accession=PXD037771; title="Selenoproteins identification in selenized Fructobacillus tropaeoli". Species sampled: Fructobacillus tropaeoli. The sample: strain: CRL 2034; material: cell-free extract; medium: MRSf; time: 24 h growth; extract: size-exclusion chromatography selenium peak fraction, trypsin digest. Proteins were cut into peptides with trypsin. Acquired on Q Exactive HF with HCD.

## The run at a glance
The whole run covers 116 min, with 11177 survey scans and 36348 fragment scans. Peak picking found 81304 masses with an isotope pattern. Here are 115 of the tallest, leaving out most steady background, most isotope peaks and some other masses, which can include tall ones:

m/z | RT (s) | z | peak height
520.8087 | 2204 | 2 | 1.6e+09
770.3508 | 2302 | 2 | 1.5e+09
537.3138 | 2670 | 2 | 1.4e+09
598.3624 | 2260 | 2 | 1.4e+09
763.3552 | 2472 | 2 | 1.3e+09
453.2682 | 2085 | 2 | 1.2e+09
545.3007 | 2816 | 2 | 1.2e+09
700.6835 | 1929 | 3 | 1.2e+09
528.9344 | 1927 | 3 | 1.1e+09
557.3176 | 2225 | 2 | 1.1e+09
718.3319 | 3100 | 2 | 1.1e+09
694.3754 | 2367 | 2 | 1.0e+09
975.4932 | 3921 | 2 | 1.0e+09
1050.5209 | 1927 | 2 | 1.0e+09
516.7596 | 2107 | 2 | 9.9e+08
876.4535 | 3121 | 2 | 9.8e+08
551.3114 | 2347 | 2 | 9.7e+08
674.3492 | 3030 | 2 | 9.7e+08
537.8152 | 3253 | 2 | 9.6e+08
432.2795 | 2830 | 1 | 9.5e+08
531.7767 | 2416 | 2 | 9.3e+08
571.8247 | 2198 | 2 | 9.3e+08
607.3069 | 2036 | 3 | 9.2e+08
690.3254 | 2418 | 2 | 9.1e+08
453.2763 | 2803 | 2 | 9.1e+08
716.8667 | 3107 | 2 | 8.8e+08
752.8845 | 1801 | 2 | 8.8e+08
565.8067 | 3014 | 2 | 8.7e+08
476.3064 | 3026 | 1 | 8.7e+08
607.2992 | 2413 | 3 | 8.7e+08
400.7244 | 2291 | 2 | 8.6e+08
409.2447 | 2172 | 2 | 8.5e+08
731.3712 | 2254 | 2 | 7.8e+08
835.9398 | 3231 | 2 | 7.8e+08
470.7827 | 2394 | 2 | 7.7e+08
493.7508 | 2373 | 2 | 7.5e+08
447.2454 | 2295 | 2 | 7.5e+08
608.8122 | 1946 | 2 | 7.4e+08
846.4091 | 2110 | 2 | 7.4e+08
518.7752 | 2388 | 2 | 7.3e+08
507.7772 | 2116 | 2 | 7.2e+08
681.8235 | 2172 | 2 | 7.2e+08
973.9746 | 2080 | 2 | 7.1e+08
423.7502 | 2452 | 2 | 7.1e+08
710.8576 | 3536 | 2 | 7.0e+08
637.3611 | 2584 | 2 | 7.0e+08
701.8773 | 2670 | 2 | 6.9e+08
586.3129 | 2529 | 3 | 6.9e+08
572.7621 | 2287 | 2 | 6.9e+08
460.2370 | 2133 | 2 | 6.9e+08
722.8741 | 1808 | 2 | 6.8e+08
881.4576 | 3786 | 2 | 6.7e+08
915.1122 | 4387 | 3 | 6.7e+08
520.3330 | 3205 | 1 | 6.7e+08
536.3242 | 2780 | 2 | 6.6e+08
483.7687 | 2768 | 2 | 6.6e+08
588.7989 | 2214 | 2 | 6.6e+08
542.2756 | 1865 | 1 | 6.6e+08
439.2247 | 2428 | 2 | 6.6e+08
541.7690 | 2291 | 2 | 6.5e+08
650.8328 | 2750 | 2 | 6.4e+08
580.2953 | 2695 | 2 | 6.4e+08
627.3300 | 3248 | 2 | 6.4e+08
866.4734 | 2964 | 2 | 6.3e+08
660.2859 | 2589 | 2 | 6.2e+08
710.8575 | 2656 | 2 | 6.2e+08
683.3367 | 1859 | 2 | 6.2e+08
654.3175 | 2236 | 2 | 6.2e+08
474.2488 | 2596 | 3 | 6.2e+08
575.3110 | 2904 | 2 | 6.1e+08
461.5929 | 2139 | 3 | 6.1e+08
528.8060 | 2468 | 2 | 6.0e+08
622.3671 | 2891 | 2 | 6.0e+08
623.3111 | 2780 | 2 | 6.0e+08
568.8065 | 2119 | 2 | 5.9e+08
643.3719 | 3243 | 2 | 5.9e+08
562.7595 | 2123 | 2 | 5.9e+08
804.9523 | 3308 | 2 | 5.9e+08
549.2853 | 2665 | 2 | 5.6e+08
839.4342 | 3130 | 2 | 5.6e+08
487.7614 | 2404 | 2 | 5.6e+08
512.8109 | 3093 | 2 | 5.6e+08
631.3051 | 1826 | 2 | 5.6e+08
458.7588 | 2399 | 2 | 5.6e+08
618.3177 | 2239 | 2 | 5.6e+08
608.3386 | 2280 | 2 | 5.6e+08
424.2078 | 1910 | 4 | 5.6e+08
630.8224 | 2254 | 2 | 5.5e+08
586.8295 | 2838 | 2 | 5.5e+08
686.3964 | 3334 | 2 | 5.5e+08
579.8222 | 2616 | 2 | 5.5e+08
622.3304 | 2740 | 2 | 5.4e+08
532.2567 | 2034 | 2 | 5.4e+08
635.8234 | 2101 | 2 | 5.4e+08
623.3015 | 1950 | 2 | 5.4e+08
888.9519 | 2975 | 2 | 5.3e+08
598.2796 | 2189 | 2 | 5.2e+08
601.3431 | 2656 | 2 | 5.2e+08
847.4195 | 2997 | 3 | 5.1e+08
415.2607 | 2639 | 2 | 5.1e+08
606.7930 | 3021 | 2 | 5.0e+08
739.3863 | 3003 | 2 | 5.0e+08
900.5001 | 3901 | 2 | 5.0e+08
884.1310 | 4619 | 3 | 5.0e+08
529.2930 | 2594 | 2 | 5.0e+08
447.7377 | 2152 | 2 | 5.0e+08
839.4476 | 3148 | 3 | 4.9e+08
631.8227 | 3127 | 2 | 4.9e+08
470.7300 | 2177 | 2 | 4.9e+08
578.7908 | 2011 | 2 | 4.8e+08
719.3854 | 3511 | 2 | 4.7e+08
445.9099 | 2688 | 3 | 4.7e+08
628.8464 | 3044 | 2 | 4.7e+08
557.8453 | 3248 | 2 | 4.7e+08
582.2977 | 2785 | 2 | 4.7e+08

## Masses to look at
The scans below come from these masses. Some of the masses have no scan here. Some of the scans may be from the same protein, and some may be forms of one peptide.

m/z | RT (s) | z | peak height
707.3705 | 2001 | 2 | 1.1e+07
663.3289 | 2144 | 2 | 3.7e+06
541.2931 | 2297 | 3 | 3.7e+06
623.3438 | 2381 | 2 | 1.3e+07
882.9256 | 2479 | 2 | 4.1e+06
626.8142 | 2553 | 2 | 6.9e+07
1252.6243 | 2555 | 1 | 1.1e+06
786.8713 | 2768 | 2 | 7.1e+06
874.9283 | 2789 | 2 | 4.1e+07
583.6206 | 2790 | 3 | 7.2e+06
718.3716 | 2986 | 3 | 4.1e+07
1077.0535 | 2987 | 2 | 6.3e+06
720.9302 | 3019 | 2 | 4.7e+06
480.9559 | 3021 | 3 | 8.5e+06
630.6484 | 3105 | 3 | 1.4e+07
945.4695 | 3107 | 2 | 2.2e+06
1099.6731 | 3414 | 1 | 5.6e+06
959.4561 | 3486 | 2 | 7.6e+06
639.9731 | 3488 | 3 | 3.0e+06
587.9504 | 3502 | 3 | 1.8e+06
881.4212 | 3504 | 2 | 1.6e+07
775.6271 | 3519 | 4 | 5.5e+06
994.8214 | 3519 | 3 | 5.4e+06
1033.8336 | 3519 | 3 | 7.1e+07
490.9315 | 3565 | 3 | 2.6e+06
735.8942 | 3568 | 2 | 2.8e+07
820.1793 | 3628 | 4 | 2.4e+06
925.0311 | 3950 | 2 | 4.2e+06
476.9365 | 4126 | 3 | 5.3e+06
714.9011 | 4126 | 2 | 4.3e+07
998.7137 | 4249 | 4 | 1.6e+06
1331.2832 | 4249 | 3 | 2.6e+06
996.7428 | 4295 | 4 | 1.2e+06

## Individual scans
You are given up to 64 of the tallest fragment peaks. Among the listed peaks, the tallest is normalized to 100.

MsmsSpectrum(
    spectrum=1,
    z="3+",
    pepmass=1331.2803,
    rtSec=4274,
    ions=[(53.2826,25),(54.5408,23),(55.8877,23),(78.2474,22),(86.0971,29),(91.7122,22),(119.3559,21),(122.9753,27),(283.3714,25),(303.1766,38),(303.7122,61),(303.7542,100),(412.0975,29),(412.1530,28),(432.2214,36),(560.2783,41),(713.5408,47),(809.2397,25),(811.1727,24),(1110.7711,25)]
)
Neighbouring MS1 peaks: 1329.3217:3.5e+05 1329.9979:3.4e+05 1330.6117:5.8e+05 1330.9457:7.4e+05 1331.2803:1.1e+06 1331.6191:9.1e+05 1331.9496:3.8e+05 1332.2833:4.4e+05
Fragment assignments:
ion	m/z
y2 +QR	303.1766
y3 +E	432.2214
y4 +Q	560.2783
imm. L/I	86.0971
Sequences that fit:
* LSDTYGFPVELTEEQAEDAGLSVDMAGYQEALQEQR with an M+2 precursor | 0.55
* anything else | 0.45

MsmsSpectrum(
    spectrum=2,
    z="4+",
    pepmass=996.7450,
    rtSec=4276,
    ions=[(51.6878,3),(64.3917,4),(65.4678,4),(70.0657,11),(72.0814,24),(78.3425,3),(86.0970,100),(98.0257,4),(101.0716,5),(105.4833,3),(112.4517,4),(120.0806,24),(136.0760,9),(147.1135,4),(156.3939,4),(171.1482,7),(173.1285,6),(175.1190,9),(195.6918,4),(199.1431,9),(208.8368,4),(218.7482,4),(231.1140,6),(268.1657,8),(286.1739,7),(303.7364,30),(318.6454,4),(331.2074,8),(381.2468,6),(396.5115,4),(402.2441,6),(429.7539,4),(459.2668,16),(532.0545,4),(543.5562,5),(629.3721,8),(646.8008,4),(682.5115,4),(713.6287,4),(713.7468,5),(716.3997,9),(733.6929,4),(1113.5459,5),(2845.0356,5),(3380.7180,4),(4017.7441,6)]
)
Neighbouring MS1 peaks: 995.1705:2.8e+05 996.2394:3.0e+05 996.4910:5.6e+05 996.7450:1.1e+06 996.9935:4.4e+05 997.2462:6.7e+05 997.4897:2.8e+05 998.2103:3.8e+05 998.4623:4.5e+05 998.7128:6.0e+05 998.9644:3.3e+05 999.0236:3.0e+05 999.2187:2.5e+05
Fragment assignments:
ion	m/z
y1 +R	175.1190
y3 +GV	331.2074
y4 +A	402.2441
y5 +G	459.2668
y7 +GI	629.3721
y8 +S	716.3997
b2 +VV	199.1431
b3 +S	286.1739
b3-18	268.1657
b4-18	381.2468
a2	171.1482
imm. V	72.0814
imm. L/I	86.0970
imm. Q	101.0716
imm. F	120.0806
imm. Y	136.0760
Sequences that fit:
* VVSIGDYNQEFDGGTHAQSTAELGLFTIVSESGIGAGVR with an M+2 precursor | 0.60
* anything else | 0.40

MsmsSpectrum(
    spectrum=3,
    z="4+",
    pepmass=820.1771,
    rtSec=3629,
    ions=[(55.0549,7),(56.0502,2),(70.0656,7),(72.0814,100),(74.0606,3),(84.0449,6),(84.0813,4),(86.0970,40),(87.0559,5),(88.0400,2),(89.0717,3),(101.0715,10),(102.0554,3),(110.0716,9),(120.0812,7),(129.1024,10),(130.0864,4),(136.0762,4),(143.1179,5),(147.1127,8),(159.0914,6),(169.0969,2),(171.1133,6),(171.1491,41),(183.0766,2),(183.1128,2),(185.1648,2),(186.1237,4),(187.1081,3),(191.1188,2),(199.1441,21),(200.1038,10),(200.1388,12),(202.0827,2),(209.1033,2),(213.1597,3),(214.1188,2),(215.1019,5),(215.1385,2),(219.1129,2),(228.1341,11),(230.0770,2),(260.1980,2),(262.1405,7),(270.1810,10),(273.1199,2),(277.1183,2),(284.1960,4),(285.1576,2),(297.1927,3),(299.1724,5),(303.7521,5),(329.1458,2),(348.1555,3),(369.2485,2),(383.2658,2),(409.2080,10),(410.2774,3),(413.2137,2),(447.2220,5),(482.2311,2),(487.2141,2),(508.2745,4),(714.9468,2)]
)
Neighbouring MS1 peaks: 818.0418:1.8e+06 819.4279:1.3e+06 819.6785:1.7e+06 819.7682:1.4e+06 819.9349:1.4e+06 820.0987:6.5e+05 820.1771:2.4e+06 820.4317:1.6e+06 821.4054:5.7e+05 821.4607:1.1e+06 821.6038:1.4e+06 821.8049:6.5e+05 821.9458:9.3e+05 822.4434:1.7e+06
Fragment assignments:
ion	m/z
y1 +K	147.1127
y1^2	74.0606
y2 +D	262.1405
y3 +F	409.2080
y4 +V	508.2745
b2 +VV	199.1441
b3 +A	270.1810
b4 +V	369.2485
y1-18	129.1024
y1-17	130.0864
a2	171.1491
internal VA-28	143.1179
internal VA	171.1133
internal VL-28	185.1648
internal AQ	200.1038
internal QV-28	200.1388
internal AH	209.1033
internal VL	213.1597
internal QV	228.1341
internal AVL	284.1960
internal VAQ	299.1724
internal VAVL	383.2658
imm. V	72.0814
imm. E-18	84.0449
imm. K-17	84.0813
imm. L/I	86.0970
imm. D	88.0400
imm. Q	101.0715
imm. E	102.0554
imm. H	110.0716
imm. F	120.0812
imm. W	159.0914
Sequences that fit:
* VVAVLVHDEN[Deamidated]GVAQVATEAHAGQTAWLVFDK with an M+2 precursor | 0.40
* VVAVLVHDENGVAQVATEAHAGQTAWLVFDK with an M+3 precursor | 0.15
* anything else | 0.45

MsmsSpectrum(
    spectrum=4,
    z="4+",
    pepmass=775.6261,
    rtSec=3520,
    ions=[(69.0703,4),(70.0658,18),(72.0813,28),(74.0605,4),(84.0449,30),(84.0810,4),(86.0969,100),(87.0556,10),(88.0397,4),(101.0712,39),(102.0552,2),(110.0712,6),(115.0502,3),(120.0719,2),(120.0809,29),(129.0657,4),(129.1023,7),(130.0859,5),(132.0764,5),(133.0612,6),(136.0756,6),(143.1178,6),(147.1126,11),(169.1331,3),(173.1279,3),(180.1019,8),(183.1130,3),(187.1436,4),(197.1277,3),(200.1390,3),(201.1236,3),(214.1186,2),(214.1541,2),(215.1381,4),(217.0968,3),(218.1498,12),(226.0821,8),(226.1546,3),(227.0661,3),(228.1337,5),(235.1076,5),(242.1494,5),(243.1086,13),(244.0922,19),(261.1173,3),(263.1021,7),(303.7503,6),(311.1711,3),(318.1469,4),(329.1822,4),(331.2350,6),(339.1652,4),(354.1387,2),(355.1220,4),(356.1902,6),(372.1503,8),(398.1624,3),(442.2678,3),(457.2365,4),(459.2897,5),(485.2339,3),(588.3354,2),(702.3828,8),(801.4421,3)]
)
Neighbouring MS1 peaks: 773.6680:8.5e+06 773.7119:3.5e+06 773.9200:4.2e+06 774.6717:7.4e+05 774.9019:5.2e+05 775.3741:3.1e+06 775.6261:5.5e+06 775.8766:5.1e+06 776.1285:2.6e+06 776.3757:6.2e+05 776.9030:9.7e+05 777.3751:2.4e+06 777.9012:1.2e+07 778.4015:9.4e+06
Fragment assignments:
ion	m/z
y1 +K	147.1126
y1^2	74.0605
y2 +A	218.1498
y3 +I	331.2350
y4 +Q	459.2897
y5 +E	588.3354
y6 +N	702.3828
y7 +V	801.4421
b2 +FD	263.1021
y1-18	129.1023
y1-17	130.0859
y2-18	200.1390
y2-17	201.1236
y4-17	442.2678
a2	235.1076
internal PV-28	169.1331
internal TL-28	187.1436
internal PV	197.1277
internal VN	214.1186
internal QI-28	214.1541
internal TL	215.1381
internal LN	228.1337
internal QI	242.1494
internal NQ	243.1086
internal DQ	244.0922
internal TLN-18	311.1711
internal TLN	329.1822
internal LNQ	356.1902
internal QDQ	372.1503
internal QIQD	485.2339
imm. P	70.0658
imm. V	72.0813
imm. E-18	84.0449
imm. K-17	84.0810
imm. L/I	86.0969
imm. N	87.0556
imm. D	88.0397
imm. Q	101.0712
imm. E	102.0552
imm. H	110.0712
imm. F	120.0809
Sequences that fit:
* FDFNHEGPVDQATLNQIQDQVNEQIAK with an M+1 precursor | 0.85
* anything else | 0.15

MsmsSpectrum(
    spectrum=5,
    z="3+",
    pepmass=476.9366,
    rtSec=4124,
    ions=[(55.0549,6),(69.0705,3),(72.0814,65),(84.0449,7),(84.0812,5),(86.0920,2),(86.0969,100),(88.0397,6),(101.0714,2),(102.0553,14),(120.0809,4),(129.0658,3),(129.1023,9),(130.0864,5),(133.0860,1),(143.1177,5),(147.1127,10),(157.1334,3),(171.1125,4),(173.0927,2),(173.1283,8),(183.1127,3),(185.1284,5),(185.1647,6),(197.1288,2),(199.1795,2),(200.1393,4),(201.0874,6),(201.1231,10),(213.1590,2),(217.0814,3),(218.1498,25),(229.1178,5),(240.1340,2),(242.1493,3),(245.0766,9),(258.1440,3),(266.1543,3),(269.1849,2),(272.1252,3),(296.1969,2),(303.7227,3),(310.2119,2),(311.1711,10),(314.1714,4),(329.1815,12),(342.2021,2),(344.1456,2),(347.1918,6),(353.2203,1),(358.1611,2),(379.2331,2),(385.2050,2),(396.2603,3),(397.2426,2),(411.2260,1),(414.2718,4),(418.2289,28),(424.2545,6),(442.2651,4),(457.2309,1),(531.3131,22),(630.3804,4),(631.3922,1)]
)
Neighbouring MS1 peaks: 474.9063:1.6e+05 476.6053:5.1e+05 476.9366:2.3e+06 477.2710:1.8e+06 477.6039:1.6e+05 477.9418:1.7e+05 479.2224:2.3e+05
Fragment assignments:
ion	m/z
y1 +K	147.1127
y2 +A	218.1498
y3 +E	347.1918
y4 +A	418.2289
y5 +I	531.3131
y6 +V	630.3804
b2 +AG	129.0658
b3 +L	242.1493
b4 +S	329.1815
b5 +L	442.2651
y1-18	129.1023
y1-17	130.0864
y2-18	200.1393
y2-17	201.1231
b4-18	311.1711
b5-18	424.2545
a2	101.0714
a5	414.2718
internal GL-28	143.1177
internal IA-28	157.1334
internal GL	171.1125
internal AE-28	173.0927
internal IA	185.1284
internal VI-28	185.1647
internal AE	201.0874
internal VI	213.1590
internal DE-28	217.0814
internal LD	229.1178
internal GLS-18	240.1340
internal DE	245.0766
internal GLS	258.1440
internal AEA	272.1252
internal IAE	314.1714
internal LLD	342.2021
internal DEV	344.1456
internal LDE	358.1611
internal IAEA	385.2050
internal LDEV	457.2309
imm. V	72.0814
imm. E-18	84.0449
imm. K-17	84.0812
imm. L/I	86.0969
imm. D	88.0397
imm. E	102.0553
Sequences that fit:
* AGLSLLDEVIAEAK | 0.99

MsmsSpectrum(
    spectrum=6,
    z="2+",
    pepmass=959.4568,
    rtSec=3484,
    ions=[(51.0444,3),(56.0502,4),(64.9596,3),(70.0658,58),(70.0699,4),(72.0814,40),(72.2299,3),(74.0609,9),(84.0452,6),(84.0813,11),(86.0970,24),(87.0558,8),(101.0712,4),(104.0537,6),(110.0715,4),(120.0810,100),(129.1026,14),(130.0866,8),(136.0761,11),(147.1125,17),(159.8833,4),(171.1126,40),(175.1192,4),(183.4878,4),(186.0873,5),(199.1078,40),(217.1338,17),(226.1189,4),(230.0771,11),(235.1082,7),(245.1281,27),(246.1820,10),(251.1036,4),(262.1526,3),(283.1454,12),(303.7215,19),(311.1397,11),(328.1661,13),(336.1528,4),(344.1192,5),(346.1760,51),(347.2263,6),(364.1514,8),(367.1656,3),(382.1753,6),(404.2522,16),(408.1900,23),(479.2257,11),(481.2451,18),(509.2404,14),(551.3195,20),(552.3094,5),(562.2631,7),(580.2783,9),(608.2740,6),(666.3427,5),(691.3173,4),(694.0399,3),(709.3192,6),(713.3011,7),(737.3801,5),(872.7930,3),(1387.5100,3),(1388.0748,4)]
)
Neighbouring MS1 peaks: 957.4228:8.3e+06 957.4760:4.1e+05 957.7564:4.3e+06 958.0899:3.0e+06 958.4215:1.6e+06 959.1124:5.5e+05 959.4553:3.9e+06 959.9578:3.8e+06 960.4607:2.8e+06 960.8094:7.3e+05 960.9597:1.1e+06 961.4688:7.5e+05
Fragment assignments:
ion	m/z
y1 +K	147.1125
y2 +V	246.1820
y3 +T	347.2263
y4 +G	404.2522
y5 +F	551.3195
y6 +D	666.3427
y7 +A	737.3801
b2 +TP	199.1078
b3 +F	346.1760
b4 +Y	509.2404
b5 +A	580.2783
b6 +E	709.3192
y1-18	129.1026
y1-17	130.0866
b3-18	328.1661
b5-18	562.2631
b6-18	691.3173
a1	74.0609
a2	171.1126
a4	481.2451
internal GQ	186.0873
internal PF-28	217.1338
internal YA	235.1082
internal PF	245.1281
internal FY-28	283.1454
internal FY	311.1397
internal YAE	364.1514
internal FYA	382.1753
internal PFY	408.1900
internal PFYA	479.2257
internal PFYAE	608.2740
imm. P	70.0658
imm. V	72.0814
imm. E-18	84.0452
imm. K-17	84.0813
imm. Q	101.0712
imm. M	104.0537
imm. F	120.0810
imm. Y	136.0761
Sequences that fit:
* TPFYAEMGGQVADFGTVK | 0.99

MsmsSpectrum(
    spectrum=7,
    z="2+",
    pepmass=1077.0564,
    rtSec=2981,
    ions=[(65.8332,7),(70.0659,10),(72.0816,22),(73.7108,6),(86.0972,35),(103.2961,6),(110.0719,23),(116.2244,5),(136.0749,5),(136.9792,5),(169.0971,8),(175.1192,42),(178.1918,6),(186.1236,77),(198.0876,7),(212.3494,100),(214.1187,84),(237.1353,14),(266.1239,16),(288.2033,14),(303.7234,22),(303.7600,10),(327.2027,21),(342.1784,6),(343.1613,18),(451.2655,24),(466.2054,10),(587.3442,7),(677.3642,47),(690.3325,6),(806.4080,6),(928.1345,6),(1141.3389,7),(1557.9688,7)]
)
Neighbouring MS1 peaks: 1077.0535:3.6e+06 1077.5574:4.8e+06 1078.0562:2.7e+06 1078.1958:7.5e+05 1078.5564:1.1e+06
Fragment assignments:
ion	m/z
y1 +R	175.1192
y2 +L	288.2033
y3 +Y	451.2655
y5 +PE	677.3642
y6 +E	806.4080
b2 +NV	214.1187
b3 +I	327.2027
a2	186.1236
internal VH	237.1353
internal HQ	266.1239
internal IGGD	343.1613
imm. P	70.0659
imm. V	72.0816
imm. L/I	86.0972
imm. H	110.0719
imm. Y	136.0749
Sequences that fit:
* NVIGGDVHQAGSLVEPEYLR | 0.90

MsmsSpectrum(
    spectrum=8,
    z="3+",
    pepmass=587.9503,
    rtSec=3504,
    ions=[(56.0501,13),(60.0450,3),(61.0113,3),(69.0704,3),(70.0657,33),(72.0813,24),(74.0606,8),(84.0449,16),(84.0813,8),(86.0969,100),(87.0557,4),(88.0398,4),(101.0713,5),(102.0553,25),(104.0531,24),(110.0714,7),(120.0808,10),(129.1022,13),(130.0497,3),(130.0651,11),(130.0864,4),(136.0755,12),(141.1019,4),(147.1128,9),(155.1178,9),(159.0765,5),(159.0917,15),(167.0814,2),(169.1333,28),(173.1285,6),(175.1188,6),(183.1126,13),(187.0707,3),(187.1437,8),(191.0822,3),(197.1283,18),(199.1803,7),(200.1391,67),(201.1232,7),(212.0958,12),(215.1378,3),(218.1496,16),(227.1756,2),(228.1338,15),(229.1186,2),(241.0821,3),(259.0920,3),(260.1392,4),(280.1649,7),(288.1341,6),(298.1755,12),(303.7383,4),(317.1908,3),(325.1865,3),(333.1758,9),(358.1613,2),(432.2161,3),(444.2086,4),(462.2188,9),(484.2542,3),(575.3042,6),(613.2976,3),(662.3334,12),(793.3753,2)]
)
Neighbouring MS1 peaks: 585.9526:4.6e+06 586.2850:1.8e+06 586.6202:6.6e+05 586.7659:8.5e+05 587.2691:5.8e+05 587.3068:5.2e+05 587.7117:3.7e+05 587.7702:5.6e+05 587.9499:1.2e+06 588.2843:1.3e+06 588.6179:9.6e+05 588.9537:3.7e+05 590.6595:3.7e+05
Fragment assignments:
ion	m/z
y1 +K	147.1128
y1^2	74.0606
y2 +A	218.1496
y3 +D	333.1758
y4 +E	462.2188
y5 +L	575.3042
y6 +S	662.3334
y7 +M	793.3753
b2 +NL	228.1338
b3 +P	325.1865
y1-18	129.1022
y1-17	130.0864
y2-17	201.1232
y4-18	444.2086
a1	87.0557
a2	200.1391
internal DA-28	159.0765
internal PV-28	169.1333
internal DA	187.0707
internal PV	197.1283
internal EE-18	241.0821
internal EE	259.0920
internal TW-28	260.1392
internal PVT-18	280.1649
internal TW	288.1341
internal PVT	298.1755
internal LED	358.1613
internal PVTW	484.2542
internal PVTWE	613.2976
imm. S	60.0450
imm. P	70.0657
imm. V	72.0813
imm. E-18	84.0449
imm. K-17	84.0813
imm. L/I	86.0969
imm. D	88.0398
imm. E	102.0553
imm. M	104.0531
imm. W	159.0917
Sequences that fit:
* NLPVTWEEMSLEDAK | 0.99

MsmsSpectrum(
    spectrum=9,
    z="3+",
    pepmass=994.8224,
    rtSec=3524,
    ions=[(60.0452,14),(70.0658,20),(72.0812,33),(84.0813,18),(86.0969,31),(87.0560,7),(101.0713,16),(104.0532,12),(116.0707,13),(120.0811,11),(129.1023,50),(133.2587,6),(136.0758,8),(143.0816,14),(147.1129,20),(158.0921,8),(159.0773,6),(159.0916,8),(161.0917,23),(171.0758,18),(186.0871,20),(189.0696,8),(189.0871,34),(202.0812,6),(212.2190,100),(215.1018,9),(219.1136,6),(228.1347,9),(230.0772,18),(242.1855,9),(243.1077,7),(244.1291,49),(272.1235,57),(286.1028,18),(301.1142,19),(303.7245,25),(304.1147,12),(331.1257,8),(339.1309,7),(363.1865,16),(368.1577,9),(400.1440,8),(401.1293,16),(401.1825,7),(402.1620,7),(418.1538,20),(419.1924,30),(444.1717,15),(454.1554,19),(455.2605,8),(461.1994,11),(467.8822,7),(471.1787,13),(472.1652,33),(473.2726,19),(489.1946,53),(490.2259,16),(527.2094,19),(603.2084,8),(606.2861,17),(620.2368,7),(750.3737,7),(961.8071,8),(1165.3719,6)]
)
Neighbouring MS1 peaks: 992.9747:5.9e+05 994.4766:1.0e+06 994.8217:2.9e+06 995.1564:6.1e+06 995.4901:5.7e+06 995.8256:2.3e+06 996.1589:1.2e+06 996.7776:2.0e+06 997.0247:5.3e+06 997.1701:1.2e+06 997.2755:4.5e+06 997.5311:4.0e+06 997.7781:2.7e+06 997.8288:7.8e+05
Fragment assignments:
ion	m/z
y1 +K	147.1129
y3 +TD	363.1865
y5 +GW	606.2861
b2 +ST	189.0871
b3 +D	304.1147
b4 +N	418.1538
b5 +A	489.1946
b6 +M	620.2368
y1-18	129.1023
y2-18	244.1291
b2-18	171.0758
b3-18	286.1028
b4-18	400.1440
b4-17	401.1293
b5-18	471.1787
b5-17	472.1652
b6-17	603.2084
a1	60.0452
a2	161.0917
a5	461.1994
internal AA	143.0816
internal NA-28	158.0921
internal NA	186.0871
internal MG	189.0696
internal DN-28	202.0812
internal VQ	228.1347
internal DN	230.0772
internal LK	242.1855
internal QN	243.1077
internal DNA	301.1142
internal TDN	331.1257
internal TDNA	402.1620
imm. P	70.0658
imm. V	72.0812
imm. K-17	84.0813
imm. L/I	86.0969
imm. N	87.0560
imm. Q	101.0713
imm. M	104.0532
imm. Y	136.0758
imm. W	159.0916
Sequences that fit:
* STDNAMGVQNAALTDLKVPSTYVGWTDK | 0.90

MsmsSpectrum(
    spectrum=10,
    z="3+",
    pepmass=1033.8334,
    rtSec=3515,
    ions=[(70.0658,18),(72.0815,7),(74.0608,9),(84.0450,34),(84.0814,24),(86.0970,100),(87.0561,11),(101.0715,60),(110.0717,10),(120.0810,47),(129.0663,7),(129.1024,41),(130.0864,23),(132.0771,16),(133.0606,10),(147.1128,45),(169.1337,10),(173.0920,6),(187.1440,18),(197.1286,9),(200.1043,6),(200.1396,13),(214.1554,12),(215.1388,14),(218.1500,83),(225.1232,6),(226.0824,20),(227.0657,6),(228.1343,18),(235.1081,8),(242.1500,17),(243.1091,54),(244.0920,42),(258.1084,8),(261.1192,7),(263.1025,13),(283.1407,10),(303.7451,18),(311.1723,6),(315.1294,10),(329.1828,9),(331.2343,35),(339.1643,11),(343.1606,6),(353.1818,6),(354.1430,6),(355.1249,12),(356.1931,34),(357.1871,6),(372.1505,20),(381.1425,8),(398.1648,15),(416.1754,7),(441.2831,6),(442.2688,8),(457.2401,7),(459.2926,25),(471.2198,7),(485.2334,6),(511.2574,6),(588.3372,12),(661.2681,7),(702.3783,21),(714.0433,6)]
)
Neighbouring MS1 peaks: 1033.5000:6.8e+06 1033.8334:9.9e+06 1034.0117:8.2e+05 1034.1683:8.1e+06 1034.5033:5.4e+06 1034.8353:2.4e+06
Fragment assignments:
ion	m/z
y1 +K	147.1128
y1^2	74.0608
y2 +A	218.1500
y3 +I	331.2343
y4 +Q	459.2926
y5 +E	588.3372
y6 +N	702.3783
b2 +FD	263.1025
b5 +FNH	661.2681
y1-18	129.1024
y1-17	130.0864
y2-18	200.1396
y4-18	441.2831
y4-17	442.2688
a2	235.1081
internal PV-28	169.1337
internal AT	173.0920
internal TL-28	187.1440
internal PV	197.1286
internal QA	200.1043
internal QI-28	214.1554
internal TL	215.1388
internal LN	228.1343
internal QI	242.1500
internal NQ	243.1091
internal DQ	244.0920
internal EQ	258.1084
internal TLN-18	311.1723
internal DQA	315.1294
internal TLN	329.1828
internal VDQ	343.1606
internal LNQ	356.1931
internal QDQ	372.1505
internal DQAT	416.1754
internal TLNQ	457.2401
internal QDQV	471.2198
internal QIQD	485.2334
imm. P	70.0658
imm. V	72.0815
imm. E-18	84.0450
imm. K-17	84.0814
imm. L/I	86.0970
imm. N	87.0561
imm. Q	101.0715
imm. H	110.0717
imm. F	120.0810
Sequences that fit:
* FDFNHEGPVDQATLNQIQDQVNEQIAK with an M+1 precursor | 0.85
* anything else | 0.15

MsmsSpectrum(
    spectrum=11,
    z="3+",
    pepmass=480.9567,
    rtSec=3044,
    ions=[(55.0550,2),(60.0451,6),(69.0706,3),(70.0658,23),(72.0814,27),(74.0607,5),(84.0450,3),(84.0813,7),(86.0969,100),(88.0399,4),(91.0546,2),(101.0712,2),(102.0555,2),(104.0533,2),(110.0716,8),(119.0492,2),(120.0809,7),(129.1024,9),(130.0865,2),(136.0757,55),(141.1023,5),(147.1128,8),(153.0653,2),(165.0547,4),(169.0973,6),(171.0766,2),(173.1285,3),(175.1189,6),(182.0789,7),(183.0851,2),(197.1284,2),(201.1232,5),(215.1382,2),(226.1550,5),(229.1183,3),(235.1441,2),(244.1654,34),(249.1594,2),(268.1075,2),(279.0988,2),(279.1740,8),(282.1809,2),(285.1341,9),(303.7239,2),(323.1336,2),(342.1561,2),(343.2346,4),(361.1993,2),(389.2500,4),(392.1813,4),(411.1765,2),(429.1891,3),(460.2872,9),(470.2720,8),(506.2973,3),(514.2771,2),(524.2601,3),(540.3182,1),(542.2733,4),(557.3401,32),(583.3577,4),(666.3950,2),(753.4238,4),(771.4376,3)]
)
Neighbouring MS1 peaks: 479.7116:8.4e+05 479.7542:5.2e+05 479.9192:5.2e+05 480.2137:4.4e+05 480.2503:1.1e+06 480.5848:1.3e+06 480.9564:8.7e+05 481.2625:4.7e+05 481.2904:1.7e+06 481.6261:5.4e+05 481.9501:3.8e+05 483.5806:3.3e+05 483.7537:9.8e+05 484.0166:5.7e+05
Fragment assignments:
ion	m/z
y1 +R	175.1189
y3 +LT	389.2500
y4 +A	460.2872
y5 +P	557.3401
y5^2	279.1740
b4	470.2720
b5 +L	583.3577
b7 +TS	771.4376
y5-17	540.3182
b6-18	666.3950
b7-18	753.4238
internal PA-28	141.1023
internal PA	169.0973
internal SI-28	173.1285
internal LT-18	197.1284
internal SI	201.1232
internal LT	215.1382
internal IPA	282.1809
imm. S	60.0451
imm. P	70.0658
imm. T	74.0607
imm. E-18	84.0450
imm. L/I	86.0969
imm. E	102.0555
Sequences that fit:
* RIEALTSIPALTR | 0.99

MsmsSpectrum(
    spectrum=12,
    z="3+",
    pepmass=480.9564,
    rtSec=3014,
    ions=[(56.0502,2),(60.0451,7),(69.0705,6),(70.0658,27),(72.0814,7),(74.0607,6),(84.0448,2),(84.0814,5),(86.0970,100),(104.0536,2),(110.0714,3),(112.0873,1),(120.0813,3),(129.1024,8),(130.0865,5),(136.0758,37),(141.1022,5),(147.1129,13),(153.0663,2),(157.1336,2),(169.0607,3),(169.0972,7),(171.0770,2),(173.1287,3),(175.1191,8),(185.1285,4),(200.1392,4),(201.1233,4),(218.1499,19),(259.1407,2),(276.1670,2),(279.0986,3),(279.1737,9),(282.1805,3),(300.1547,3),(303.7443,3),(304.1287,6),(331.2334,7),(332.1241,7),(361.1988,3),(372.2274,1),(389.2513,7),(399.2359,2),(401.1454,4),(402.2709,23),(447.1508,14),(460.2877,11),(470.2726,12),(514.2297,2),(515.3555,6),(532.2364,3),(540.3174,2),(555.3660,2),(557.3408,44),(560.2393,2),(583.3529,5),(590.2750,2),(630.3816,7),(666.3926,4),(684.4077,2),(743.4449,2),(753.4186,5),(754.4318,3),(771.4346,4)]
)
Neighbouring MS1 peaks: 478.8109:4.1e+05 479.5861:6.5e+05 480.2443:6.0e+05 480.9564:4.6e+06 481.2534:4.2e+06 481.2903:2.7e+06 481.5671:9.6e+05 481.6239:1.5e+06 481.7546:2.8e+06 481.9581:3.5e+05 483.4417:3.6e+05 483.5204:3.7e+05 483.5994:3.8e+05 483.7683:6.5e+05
Same precursor as scan 11 and at about the same time. Shared peaks include scan 11's b4, b5, b7, y1, y3, y4, y5 and y5^2.
Fragment assignments:
ion	m/z
y1 +R	175.1191
y2 +T	276.1670
y3 +L	389.2513
y4 +A	460.2877
y5 +P	557.3408
y5^2	279.1737
b3 +RIE	399.2359
b4 +A	470.2726
b5 +L	583.3529
b6 +T	684.4077
b7 +S	771.4346
y2-17	259.1407
y3-17	372.2274
y5-17	540.3174
b6-18	666.3926
b7-18	753.4186
a5	555.3660
a7	743.4449
internal PA-28	141.1022
internal AL-28	157.1336
internal PA	169.0972
internal SI-28	173.1287
internal AL	185.1285
internal SI	201.1233
internal IPA	282.1805
imm. S	60.0451
imm. P	70.0658
imm. T	74.0607
imm. E-18	84.0448
imm. L/I	86.0970
imm. R-17	112.0873
Sequences that fit:
* RIEALTSIPALTR | 0.99

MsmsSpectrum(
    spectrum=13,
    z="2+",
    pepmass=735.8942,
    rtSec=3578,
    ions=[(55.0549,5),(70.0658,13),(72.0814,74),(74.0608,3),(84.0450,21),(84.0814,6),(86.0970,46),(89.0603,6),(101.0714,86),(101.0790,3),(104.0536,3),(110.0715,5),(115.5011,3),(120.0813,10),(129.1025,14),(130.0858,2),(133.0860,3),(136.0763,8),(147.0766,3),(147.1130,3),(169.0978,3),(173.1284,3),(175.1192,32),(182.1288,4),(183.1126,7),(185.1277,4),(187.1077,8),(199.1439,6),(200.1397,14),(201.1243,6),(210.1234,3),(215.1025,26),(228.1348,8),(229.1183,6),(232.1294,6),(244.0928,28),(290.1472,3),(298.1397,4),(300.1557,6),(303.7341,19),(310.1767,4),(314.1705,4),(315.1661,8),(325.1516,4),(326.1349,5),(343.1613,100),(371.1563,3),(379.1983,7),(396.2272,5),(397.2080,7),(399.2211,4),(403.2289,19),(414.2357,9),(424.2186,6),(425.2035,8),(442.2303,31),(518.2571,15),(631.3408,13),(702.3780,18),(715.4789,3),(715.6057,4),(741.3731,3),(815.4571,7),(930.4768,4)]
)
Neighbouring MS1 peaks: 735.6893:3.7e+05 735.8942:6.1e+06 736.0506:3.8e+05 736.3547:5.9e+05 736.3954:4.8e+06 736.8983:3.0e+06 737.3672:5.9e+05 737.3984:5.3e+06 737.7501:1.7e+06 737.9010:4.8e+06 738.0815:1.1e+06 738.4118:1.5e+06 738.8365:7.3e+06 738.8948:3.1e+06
Fragment assignments:
ion	m/z
y1 +R	175.1192
y2 +D	290.1472
y3 +L	403.2289
y4 +D	518.2571
y5 +I	631.3408
y6 +A	702.3780
y7 +L	815.4571
b2 +VD	215.1025
b3 +Q	343.1613
b4 +V	442.2303
b3-18	325.1516
b3-17	326.1349
b4-18	424.2186
b4-17	425.2035
a2	187.1077
a3	315.1661
a4	414.2357
internal LA	185.1277
internal VV	199.1439
internal QV-28	200.1397
internal DL-28	201.1243
internal QV	228.1348
internal DL	229.1183
internal DQ	244.0928
internal DLA	300.1557
internal VVD	314.1705
internal VDLA	399.2211
imm. V	72.0814
imm. Q-17	84.0450
imm. L/I	86.0970
imm. Q	101.0714
Sequences that fit:
* VDQVVDLAIDLDR | 0.99

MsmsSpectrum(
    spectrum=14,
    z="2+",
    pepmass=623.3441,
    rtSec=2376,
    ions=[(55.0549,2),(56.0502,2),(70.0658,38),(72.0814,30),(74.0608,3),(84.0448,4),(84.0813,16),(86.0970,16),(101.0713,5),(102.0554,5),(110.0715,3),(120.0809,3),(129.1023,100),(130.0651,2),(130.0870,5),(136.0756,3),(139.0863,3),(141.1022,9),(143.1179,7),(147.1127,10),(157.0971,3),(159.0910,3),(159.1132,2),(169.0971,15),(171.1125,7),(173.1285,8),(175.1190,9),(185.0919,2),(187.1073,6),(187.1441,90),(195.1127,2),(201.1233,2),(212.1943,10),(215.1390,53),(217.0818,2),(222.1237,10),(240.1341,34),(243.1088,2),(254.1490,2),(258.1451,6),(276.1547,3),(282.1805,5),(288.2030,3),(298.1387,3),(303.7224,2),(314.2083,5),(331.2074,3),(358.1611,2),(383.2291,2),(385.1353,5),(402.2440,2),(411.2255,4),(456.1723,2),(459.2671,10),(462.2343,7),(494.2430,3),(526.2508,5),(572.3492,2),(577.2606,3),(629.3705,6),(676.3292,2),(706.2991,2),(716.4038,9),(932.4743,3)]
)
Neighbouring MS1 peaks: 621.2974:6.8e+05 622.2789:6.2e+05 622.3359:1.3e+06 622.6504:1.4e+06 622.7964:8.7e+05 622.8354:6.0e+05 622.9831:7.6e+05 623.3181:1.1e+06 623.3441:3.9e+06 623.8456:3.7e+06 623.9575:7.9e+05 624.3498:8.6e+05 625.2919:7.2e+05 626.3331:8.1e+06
Fragment assignments:
ion	m/z
y1 +R	175.1190
y3 +GV	331.2074
y4 +A	402.2440
y5 +G	459.2671
y6 +I	572.3492
y7 +G	629.3705
y8 +S	716.4038
y10 +SE	932.4743
b2 +TI	215.1390
b3 +V	314.2083
b4-18	383.2291
a1	74.0608
a2	187.1441
internal SGI-18	240.1341
internal SGI	258.1451
imm. V	72.0814
imm. E-18	84.0448
imm. L/I	86.0970
imm. E	102.0554
Sequences that fit:
* TIVSESGIGAGVR | 0.99

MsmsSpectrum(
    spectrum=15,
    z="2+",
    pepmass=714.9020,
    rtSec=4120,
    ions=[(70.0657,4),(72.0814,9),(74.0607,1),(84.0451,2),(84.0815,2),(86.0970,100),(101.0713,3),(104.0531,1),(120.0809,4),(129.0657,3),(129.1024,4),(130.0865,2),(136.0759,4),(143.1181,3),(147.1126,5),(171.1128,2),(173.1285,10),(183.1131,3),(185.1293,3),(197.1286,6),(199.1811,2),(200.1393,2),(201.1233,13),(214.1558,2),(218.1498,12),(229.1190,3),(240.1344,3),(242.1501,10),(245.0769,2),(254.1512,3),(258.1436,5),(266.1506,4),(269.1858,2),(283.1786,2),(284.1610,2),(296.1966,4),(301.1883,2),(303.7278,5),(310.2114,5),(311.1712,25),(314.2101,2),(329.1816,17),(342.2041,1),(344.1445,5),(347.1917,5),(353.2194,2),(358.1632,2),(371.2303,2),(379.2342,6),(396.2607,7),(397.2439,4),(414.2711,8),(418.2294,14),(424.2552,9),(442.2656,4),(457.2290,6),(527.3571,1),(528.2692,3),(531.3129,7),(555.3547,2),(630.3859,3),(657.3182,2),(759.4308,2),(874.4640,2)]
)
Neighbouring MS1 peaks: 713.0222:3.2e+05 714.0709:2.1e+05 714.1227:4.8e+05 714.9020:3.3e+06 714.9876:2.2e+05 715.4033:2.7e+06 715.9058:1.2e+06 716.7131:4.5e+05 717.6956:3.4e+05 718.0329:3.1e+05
Same neutral mass as scan 5, in a different charge state and at about the same time. The peaks in common include scan 5's b4, b5, y1, y2, y3, y4, y5 and y6.
Fragment assignments:
ion	m/z
y1 +K	147.1126
y2 +A	218.1498
y3 +E	347.1917
y4 +A	418.2294
y5 +I	531.3129
y6 +V	630.3859
y7 +E	759.4308
b2 +AG	129.0657
b3 +L	242.1501
b4 +S	329.1816
b5 +L	442.2656
b6 +L	555.3547
y1-18	129.1024
y1-17	130.0865
y2-18	200.1393
y2-17	201.1233
b4-18	311.1712
b5-18	424.2552
a2	101.0713
a3	214.1558
a4	301.1883
a5	414.2711
a6	527.3571
internal GL-28	143.1181
internal GL	171.1128
internal IA	185.1293
internal LD	229.1190
internal GLS-18	240.1344
internal DE	245.0769
internal GLS	258.1436
internal LSL-18	296.1966
internal LSL	314.2101
internal LLD	342.2041
internal DEV	344.1445
internal LDE	358.1632
internal GLSL	371.2303
internal LDEV	457.2290
imm. V	72.0814
imm. E-18	84.0451
imm. K-17	84.0815
imm. L/I	86.0970
Sequences that fit:
* AGLSLLDEVIAEAK | 0.99

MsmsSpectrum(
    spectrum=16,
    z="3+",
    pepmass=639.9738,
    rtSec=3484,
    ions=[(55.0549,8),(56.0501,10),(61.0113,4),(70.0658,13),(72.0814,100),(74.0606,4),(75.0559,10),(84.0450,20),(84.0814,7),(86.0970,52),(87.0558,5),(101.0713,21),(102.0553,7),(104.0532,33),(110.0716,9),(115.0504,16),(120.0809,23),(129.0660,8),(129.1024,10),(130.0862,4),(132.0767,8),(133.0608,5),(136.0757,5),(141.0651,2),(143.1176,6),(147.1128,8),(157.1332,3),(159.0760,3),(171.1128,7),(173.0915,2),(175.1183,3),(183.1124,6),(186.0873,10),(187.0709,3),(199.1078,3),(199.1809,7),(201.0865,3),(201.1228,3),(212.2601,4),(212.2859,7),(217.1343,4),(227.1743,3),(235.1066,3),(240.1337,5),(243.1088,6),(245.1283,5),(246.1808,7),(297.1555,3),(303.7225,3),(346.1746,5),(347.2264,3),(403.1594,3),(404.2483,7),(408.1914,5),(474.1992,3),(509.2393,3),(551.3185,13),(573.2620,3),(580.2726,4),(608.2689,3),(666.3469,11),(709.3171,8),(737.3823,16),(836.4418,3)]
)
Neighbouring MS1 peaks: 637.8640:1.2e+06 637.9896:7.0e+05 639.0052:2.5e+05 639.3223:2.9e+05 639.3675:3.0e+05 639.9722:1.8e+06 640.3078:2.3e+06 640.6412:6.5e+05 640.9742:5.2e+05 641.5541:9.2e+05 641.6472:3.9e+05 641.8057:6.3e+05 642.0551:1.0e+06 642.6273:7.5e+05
The same neutral mass as scan 6, at another charge and at about the same time. Recurring here: that scan's b6, y1, y2, y3, y4, y5, y6 and y7.
Fragment assignments:
ion	m/z
y1 +K	147.1128
y1^2	74.0606
y2 +V	246.1808
y3 +T	347.2264
y4 +G	404.2483
y5 +F	551.3185
y6 +D	666.3469
y7 +A	737.3823
y8 +V	836.4418
b2 +TP	199.1078
b3 +F	346.1746
b4 +Y	509.2393
b5 +A	580.2726
b6 +E	709.3171
y1-18	129.1024
y1-17	130.0862
a2	171.1128
internal GG-28	87.0558
internal GG	115.0504
internal GT-18	141.0651
internal GT	159.0760
internal AE-28	173.0915
internal TV-18	183.1124
internal GQ	186.0873
internal AD	187.0709
internal AE	201.0865
internal TV	201.1228
internal PF-28	217.1343
internal YA	235.1066
internal GGQ	243.1088
internal PF	245.1283
internal PFY	408.1914
internal PFYAE	608.2689
imm. P	70.0658
imm. V	72.0814
imm. E-18	84.0450
imm. K-17	84.0814
imm. Q	101.0713
imm. E	102.0553
imm. M	104.0532
imm. F	120.0809
imm. Y	136.0757
Sequences that fit:
* TPFYAEMGGQVADFGTVK | 0.99

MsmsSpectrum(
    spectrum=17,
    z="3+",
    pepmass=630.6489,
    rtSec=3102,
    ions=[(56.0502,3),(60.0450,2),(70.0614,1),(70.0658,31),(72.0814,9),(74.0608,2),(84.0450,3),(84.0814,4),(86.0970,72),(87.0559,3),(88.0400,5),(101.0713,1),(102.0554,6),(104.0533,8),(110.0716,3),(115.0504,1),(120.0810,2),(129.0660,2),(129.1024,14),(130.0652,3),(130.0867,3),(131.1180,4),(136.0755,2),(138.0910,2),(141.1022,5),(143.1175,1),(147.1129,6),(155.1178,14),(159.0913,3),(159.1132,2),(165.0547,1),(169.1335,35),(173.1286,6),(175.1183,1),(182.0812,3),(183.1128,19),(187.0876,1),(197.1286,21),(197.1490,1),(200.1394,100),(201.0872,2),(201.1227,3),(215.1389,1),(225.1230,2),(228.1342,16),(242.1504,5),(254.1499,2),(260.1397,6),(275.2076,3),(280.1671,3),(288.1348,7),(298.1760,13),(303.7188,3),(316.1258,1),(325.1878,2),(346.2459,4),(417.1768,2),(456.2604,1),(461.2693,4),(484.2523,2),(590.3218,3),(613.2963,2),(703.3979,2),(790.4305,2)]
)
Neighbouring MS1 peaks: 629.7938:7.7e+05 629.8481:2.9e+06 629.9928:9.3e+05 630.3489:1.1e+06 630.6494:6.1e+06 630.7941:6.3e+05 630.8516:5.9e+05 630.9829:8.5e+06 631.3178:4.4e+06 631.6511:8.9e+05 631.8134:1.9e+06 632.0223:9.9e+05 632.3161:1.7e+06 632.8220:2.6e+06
Relative to scan 8, the neutral mass is about 128.10 Da heavier. Shared peaks include that scan's b2, b3, y1 and y1^2. Moved by the same mass: scan 8's y2 to 346.2459 (y3 here), y3 to 461.2693 (y4 here), y5 to 703.3979 (y6 here), y6 to 790.4305 (y7 here).
Fragment assignments:
ion	m/z
y1 +K	147.1129
y1^2	74.0608
y2 +K	275.2076
y3 +A	346.2459
y4 +D	461.2693
y6 +LE	703.3979
y7 +S	790.4305
b2 +NL	228.1342
b3 +P	325.1878
y1-18	129.1024
y1-17	130.0867
a1	87.0559
a2	200.1394
internal PV-28	169.1335
internal VT-28	173.1286
internal VT-18	183.1128
internal PV	197.1286
internal VT	201.1227
internal TW-28	260.1397
internal PVT-18	280.1671
internal TW	288.1348
internal PVT	298.1760
internal TWE	417.1768
internal PVTW	484.2523
internal PVTWE	613.2963
imm. S	60.0450
imm. P	70.0658
imm. V	72.0814
imm. E-18	84.0450
imm. K-17	84.0814
imm. L/I	86.0970
imm. D	88.0400
imm. E	102.0554
imm. M	104.0533
imm. W	159.0913
Sequences that fit:
* NLPVTWEEMSLEDAKK | 0.99

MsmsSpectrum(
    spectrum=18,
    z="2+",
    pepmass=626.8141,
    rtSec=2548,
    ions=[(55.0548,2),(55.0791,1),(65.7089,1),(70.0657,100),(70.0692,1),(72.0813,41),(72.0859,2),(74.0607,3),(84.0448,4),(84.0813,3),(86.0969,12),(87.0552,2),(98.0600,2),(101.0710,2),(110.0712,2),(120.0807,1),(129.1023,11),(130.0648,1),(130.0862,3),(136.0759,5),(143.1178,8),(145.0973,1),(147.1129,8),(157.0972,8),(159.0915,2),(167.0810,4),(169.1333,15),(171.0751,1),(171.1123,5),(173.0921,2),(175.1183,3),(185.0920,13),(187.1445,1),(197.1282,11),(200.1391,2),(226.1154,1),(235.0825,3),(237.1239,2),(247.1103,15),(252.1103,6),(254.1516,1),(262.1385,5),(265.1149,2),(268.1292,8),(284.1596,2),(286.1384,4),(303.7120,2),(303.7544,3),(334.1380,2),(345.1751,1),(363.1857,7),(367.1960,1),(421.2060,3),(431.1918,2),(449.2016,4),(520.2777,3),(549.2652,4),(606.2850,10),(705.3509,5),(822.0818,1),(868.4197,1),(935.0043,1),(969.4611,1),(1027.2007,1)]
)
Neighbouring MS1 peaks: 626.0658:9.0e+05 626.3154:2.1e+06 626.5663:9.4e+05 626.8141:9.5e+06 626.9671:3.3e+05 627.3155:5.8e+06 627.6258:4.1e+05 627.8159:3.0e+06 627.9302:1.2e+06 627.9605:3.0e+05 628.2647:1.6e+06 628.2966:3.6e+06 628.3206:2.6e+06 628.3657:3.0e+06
Against scan 9, this peptide measures about 1729.83 Da lighter. Shared peaks include scan 9's y1, y3 and y5.
Fragment assignments:
ion	m/z
y1 +K	147.1129
y2 +D	262.1385
y3 +T	363.1857
y4 +W	549.2652
y5 +G	606.2850
y6 +V	705.3509
y7 +Y	868.4197
y8 +T	969.4611
b2 +VP	197.1282
b3 +S	284.1596
y1-18	129.1023
y1-17	130.0862
y3-18	345.1751
b4-18	367.1960
a2	169.1333
internal VG	157.0972
internal PS-18	167.0810
internal PS	185.0920
internal TY-28	237.1239
internal TY	265.1149
internal PST-18	268.1292
internal PST	286.1384
internal TYVG	421.2060
internal PSTY	449.2016
imm. P	70.0657
imm. V	72.0813
imm. T	74.0607
imm. K-17	84.0813
imm. Y	136.0759
imm. W	159.0915
Sequences that fit:
* VPSTYVGWTDK | 0.99

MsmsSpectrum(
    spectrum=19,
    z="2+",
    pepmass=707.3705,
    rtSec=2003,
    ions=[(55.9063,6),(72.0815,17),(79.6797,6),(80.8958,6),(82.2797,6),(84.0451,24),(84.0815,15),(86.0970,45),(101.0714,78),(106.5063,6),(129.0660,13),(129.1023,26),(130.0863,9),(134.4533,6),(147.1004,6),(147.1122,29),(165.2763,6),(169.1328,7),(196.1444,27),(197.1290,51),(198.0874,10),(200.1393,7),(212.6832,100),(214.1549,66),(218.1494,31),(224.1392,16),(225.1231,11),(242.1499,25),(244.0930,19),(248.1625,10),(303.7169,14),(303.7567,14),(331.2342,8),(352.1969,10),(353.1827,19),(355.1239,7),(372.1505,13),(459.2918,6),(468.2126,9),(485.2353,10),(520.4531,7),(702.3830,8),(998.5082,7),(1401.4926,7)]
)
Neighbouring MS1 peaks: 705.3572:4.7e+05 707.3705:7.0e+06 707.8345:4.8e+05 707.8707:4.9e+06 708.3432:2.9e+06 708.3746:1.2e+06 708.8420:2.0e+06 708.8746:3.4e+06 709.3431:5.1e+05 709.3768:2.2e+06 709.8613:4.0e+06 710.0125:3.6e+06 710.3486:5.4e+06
Fragment assignments:
ion	m/z
y1 +K	147.1122
y2 +A	218.1494
y3 +I	331.2342
y4 +Q	459.2918
y6 +NE	702.3830
b2 +QI	242.1499
b4 +QD	485.2353
y1-18	129.1023
y1-17	130.0863
y2-18	200.1393
b2-18	224.1392
b2-17	225.1231
b3-18	352.1969
b3-17	353.1827
b4-17	468.2126
a1	101.0714
a2	214.1549
internal QD	244.0930
internal QDQ	372.1505
imm. V	72.0815
imm. E-18	84.0451
imm. K-17	84.0815
imm. L/I	86.0970
Sequences that fit:
* QIQDQVNEQIAK | 0.99

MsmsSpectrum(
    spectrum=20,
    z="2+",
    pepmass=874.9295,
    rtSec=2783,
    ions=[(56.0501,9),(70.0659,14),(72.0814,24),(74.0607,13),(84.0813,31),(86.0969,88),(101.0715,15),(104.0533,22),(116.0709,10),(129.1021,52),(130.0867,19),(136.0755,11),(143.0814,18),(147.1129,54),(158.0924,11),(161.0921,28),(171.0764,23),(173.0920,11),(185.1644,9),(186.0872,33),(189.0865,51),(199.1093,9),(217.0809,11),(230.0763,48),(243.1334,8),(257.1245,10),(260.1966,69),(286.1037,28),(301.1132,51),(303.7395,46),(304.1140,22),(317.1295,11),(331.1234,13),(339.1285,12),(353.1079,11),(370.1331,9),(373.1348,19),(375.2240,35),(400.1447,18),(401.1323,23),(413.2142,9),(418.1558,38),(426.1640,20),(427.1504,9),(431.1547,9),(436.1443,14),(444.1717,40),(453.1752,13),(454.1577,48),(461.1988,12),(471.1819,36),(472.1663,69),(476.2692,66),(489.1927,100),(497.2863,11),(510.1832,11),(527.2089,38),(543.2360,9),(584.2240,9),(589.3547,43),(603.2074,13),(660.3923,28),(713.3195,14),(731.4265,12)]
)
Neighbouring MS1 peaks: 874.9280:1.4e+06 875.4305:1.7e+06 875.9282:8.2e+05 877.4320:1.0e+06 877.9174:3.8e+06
Relative to scan 9, the neutral mass is about 1233.60 Da lighter. Recurring here: scan 9's b2, b3, b4, b5 and y1.
Fragment assignments:
ion	m/z
y1 +K	147.1129
y2 +L	260.1966
y3 +D	375.2240
y4 +T	476.2692
y5 +L	589.3547
y6 +A	660.3923
y7 +A	731.4265
b2 +ST	189.0865
b3 +D	304.1140
b4 +N	418.1558
b5 +A	489.1927
y1-18	129.1021
y1-17	130.0867
b2-18	171.0764
b3-18	286.1037
b4-18	400.1447
b4-17	401.1323
b5-18	471.1819
b5-17	472.1663
b6-17	603.2074
a2	161.0921
a5	461.1988
internal AA	143.0814
internal NA-28	158.0924
internal NA	186.0872
internal TD	217.0809
internal DN	230.0763
internal NAA	257.1245
internal DNA	301.1132
internal NAM	317.1295
internal TDN	331.1234
internal VQNA	413.2142
imm. V	72.0814
imm. T	74.0607
imm. K-17	84.0813
imm. L/I	86.0969
imm. Q	101.0715
imm. M	104.0533
Sequences that fit:
* STDNAMGVQNAALTDLK | 0.99

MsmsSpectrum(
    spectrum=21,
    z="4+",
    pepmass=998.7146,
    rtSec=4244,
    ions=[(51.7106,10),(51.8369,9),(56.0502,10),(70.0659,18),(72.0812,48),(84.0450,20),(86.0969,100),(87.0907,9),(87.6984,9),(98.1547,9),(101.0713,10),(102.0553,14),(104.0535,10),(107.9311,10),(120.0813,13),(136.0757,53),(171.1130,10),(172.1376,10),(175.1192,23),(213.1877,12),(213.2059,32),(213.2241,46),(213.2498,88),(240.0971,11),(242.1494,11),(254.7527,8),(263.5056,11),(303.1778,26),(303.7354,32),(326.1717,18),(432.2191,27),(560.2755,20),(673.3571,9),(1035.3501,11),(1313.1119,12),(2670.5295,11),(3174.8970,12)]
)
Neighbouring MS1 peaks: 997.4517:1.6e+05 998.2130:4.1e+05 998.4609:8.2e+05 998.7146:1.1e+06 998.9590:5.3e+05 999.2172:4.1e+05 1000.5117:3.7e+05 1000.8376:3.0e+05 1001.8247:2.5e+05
Fragment assignments:
ion	m/z
y1 +R	175.1192
y2 +Q	303.1778
y3 +E	432.2191
y4 +Q	560.2755
y5 +L	673.3571
internal GL	171.1130
internal LQ	242.1494
internal PVE	326.1717
imm. P	70.0659
imm. V	72.0812
imm. E-18	84.0450
imm. L/I	86.0969
imm. Q	101.0713
imm. E	102.0553
imm. M	104.0535
imm. F	120.0813
imm. Y	136.0757
Sequences that fit:
* LSDTYGFPVELTEEQAEDAGLSVDMAGYQEALQEQR with an M+2 precursor | 0.60
* anything else | 0.40

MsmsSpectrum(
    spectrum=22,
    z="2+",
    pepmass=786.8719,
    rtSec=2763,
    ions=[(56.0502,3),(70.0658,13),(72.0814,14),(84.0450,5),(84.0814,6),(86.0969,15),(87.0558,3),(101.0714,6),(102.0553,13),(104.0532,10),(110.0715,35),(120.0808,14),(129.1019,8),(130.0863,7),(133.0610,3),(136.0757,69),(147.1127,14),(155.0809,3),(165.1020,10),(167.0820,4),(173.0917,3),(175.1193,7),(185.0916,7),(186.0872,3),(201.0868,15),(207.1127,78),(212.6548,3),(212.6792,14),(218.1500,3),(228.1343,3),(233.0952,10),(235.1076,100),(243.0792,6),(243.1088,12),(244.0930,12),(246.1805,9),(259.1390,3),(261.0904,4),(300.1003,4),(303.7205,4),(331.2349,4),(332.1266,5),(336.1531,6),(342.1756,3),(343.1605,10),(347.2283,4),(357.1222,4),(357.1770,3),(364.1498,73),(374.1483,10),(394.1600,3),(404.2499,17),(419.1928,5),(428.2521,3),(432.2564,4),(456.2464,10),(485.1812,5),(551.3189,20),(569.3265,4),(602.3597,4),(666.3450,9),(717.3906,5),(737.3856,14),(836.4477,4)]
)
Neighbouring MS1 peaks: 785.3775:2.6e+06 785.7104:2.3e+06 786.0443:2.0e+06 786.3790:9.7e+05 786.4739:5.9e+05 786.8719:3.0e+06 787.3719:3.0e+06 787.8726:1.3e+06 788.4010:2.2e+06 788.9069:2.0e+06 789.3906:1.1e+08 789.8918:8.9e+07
Compared with scan 6, the neutral mass is about 345.17 Da lighter. Recurring here: scan 6's y1, y2, y3, y4, y5, y6 and y7. Moved by the same mass: that scan's b5 to 235.1076 (b2 here), b6 to 364.1498 (b3 here).
Fragment assignments:
ion	m/z
y1 +K	147.1127
y2 +V	246.1805
y3 +T	347.2283
y4 +G	404.2499
y5 +F	551.3189
y6 +D	666.3450
y7 +A	737.3856
y8 +V	836.4477
b2 +YA	235.1076
b3 +E	364.1498
y1-18	129.1019
y1-17	130.0863
a2	207.1127
a3	336.1531
internal AE-28	173.0917
internal GQ	186.0872
internal AE	201.0868
internal QV	228.1343
internal EM-28	233.0952
internal EM-18	243.0792
internal GGQ	243.1088
internal EM	261.0904
internal AEM	332.1266
internal GGQV	342.1756
internal MGGQ	374.1483
imm. V	72.0814
imm. E-18	84.0450
imm. K-17	84.0814
imm. Q	101.0714
imm. E	102.0553
imm. M	104.0532
imm. F	120.0808
imm. Y	136.0757
Sequences that fit:
* YAEMGGQVADFGTVK | 0.99

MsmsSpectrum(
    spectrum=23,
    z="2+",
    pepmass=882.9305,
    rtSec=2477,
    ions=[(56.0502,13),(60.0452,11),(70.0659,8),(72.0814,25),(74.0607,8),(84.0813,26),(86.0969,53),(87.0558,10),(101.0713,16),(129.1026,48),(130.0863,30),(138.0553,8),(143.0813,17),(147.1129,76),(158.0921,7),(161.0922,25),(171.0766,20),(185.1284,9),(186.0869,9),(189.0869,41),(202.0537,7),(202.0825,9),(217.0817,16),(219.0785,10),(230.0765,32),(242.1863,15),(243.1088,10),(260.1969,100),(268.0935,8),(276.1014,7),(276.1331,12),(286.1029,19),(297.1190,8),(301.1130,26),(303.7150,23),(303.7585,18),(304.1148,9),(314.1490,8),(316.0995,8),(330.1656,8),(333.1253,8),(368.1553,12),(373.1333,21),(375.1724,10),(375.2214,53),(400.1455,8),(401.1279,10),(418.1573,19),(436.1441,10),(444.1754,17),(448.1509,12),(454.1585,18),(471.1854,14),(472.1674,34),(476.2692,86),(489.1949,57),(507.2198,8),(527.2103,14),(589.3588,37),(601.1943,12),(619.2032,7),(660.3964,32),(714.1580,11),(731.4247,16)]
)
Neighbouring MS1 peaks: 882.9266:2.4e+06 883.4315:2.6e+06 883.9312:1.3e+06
Against scan 20, this peptide measures about 16.00 Da heavier. Shared peaks include scan 20's b5, y1, y2, y3, y4, y5, y6 and y7.
Fragment assignments:
ion	m/z
y1 +K	147.1129
y2 +L	260.1969
y3 +D	375.2214
y4 +T	476.2692
y5 +L	589.3588
y6 +A	660.3964
y7 +A	731.4247
b2 +ST	189.0869
b3 +D	304.1148
b4 +N	418.1573
b5 +A	489.1949
y1-18	129.1026
y1-17	130.0863
y2-18	242.1863
b2-18	171.0766
b3-18	286.1029
b4-18	400.1455
b4-17	401.1279
b5-18	471.1854
b5-17	472.1674
b6-17	619.2032
a1	60.0452
a2	161.0922
internal AA	143.0813
internal NA-28	158.0921
internal AL	185.1284
internal NA	186.0869
internal DN-28	202.0825
internal TD	217.0817
internal AM[Oxidation]	219.0785
internal DN	230.0765
internal QN	243.1088
internal AM[Oxidation]G	276.1014
internal DNA	301.1130
internal LTD	330.1656
internal NAM[Oxidation]	333.1253
internal AM[Oxidation]GV	375.1724
internal DNAM[Oxidation]	448.1509
imm. V	72.0814
imm. T	74.0607
imm. K-17	84.0813
imm. L/I	86.0969
imm. N	87.0558
imm. Q	101.0713
Sequences that fit:
* STDNAM[Oxidation]GVQNAALTDLK | 0.90

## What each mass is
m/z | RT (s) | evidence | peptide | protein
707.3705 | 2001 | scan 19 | QIQDQVNEQIAK | alaS
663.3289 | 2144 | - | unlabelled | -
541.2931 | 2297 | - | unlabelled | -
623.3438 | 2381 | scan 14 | TIVSESGIGAGVR | alaS
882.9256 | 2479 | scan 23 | STDNAM[Oxidation]GVQNAALTDLK | alaS
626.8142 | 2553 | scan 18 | VPSTYVGWTDK | alaS
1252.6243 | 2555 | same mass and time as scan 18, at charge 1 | VPSTYVGWTDK | alaS
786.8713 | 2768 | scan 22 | YAEMGGQVADFGTVK | alaS
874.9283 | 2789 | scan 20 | STDNAMGVQNAALTDLK | alaS
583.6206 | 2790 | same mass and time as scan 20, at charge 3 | STDNAMGVQNAALTDLK | alaS
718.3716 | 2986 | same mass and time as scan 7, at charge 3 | NVIGGDVHQAGSLVEPEYLR | alaS
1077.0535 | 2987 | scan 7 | NVIGGDVHQAGSLVEPEYLR | alaS
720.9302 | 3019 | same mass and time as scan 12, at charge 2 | RIEALTSIPALTR | alaS
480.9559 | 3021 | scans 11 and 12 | RIEALTSIPALTR | alaS
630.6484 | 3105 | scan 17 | NLPVTWEEMSLEDAKK | alaS
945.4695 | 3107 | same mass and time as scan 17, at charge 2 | NLPVTWEEMSLEDAKK | alaS
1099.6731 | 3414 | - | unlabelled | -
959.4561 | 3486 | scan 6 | TPFYAEMGGQVADFGTVK | alaS
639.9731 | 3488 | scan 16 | TPFYAEMGGQVADFGTVK | alaS
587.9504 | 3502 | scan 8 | NLPVTWEEMSLEDAK | alaS
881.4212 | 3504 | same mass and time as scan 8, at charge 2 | NLPVTWEEMSLEDAK | alaS
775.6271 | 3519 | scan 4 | FDFNHEGPVDQATLNQIQDQVNEQIAK with an M+1 precursor | alaS
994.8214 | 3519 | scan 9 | STDNAMGVQNAALTDLKVPSTYVGWTDK | alaS
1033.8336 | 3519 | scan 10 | FDFNHEGPVDQATLNQIQDQVNEQIAK with an M+1 precursor | alaS
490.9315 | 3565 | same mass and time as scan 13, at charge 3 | VDQVVDLAIDLDR | alaS
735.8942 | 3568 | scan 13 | VDQVVDLAIDLDR | alaS
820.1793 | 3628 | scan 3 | VVAVLVHDEN[Deamidated]GVAQVATEAHAGQTAWLVFDK with an M+2 precursor (only a guess) | alaS, if the peptide is right
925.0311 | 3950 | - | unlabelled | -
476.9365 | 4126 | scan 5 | AGLSLLDEVIAEAK | alaS
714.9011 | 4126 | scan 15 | AGLSLLDEVIAEAK | alaS
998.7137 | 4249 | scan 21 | LSDTYGFPVELTEEQAEDAGLSVDMAGYQEALQEQR with an M+2 precursor (uncertain) | alaS, if the peptide is right
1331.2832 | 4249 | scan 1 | LSDTYGFPVELTEEQAEDAGLSVDMAGYQEALQEQR with an M+2 precursor (uncertain) | alaS, if the peptide is right
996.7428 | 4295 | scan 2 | VVSIGDYNQEFDGGTHAQSTAELGLFTIVSESGIGAGVR with an M+2 precursor (uncertain) | alaS, if the peptide is right

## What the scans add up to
- Scans 4, 5, 6, 7, 8, 9, 10, 11, 12, 13, 14, 15, 16, 17, 18, 19, 20, 22 and 23: 14 peptides of Alanine--tRNA ligase (alaS, A0ABM9MYZ5). These scans cover residues 375-388, 446-473, 511-528, 561-573, 593-655 and 698-723 of its 893 residues. Scans 1, 2, 3 and 21 may belong here too.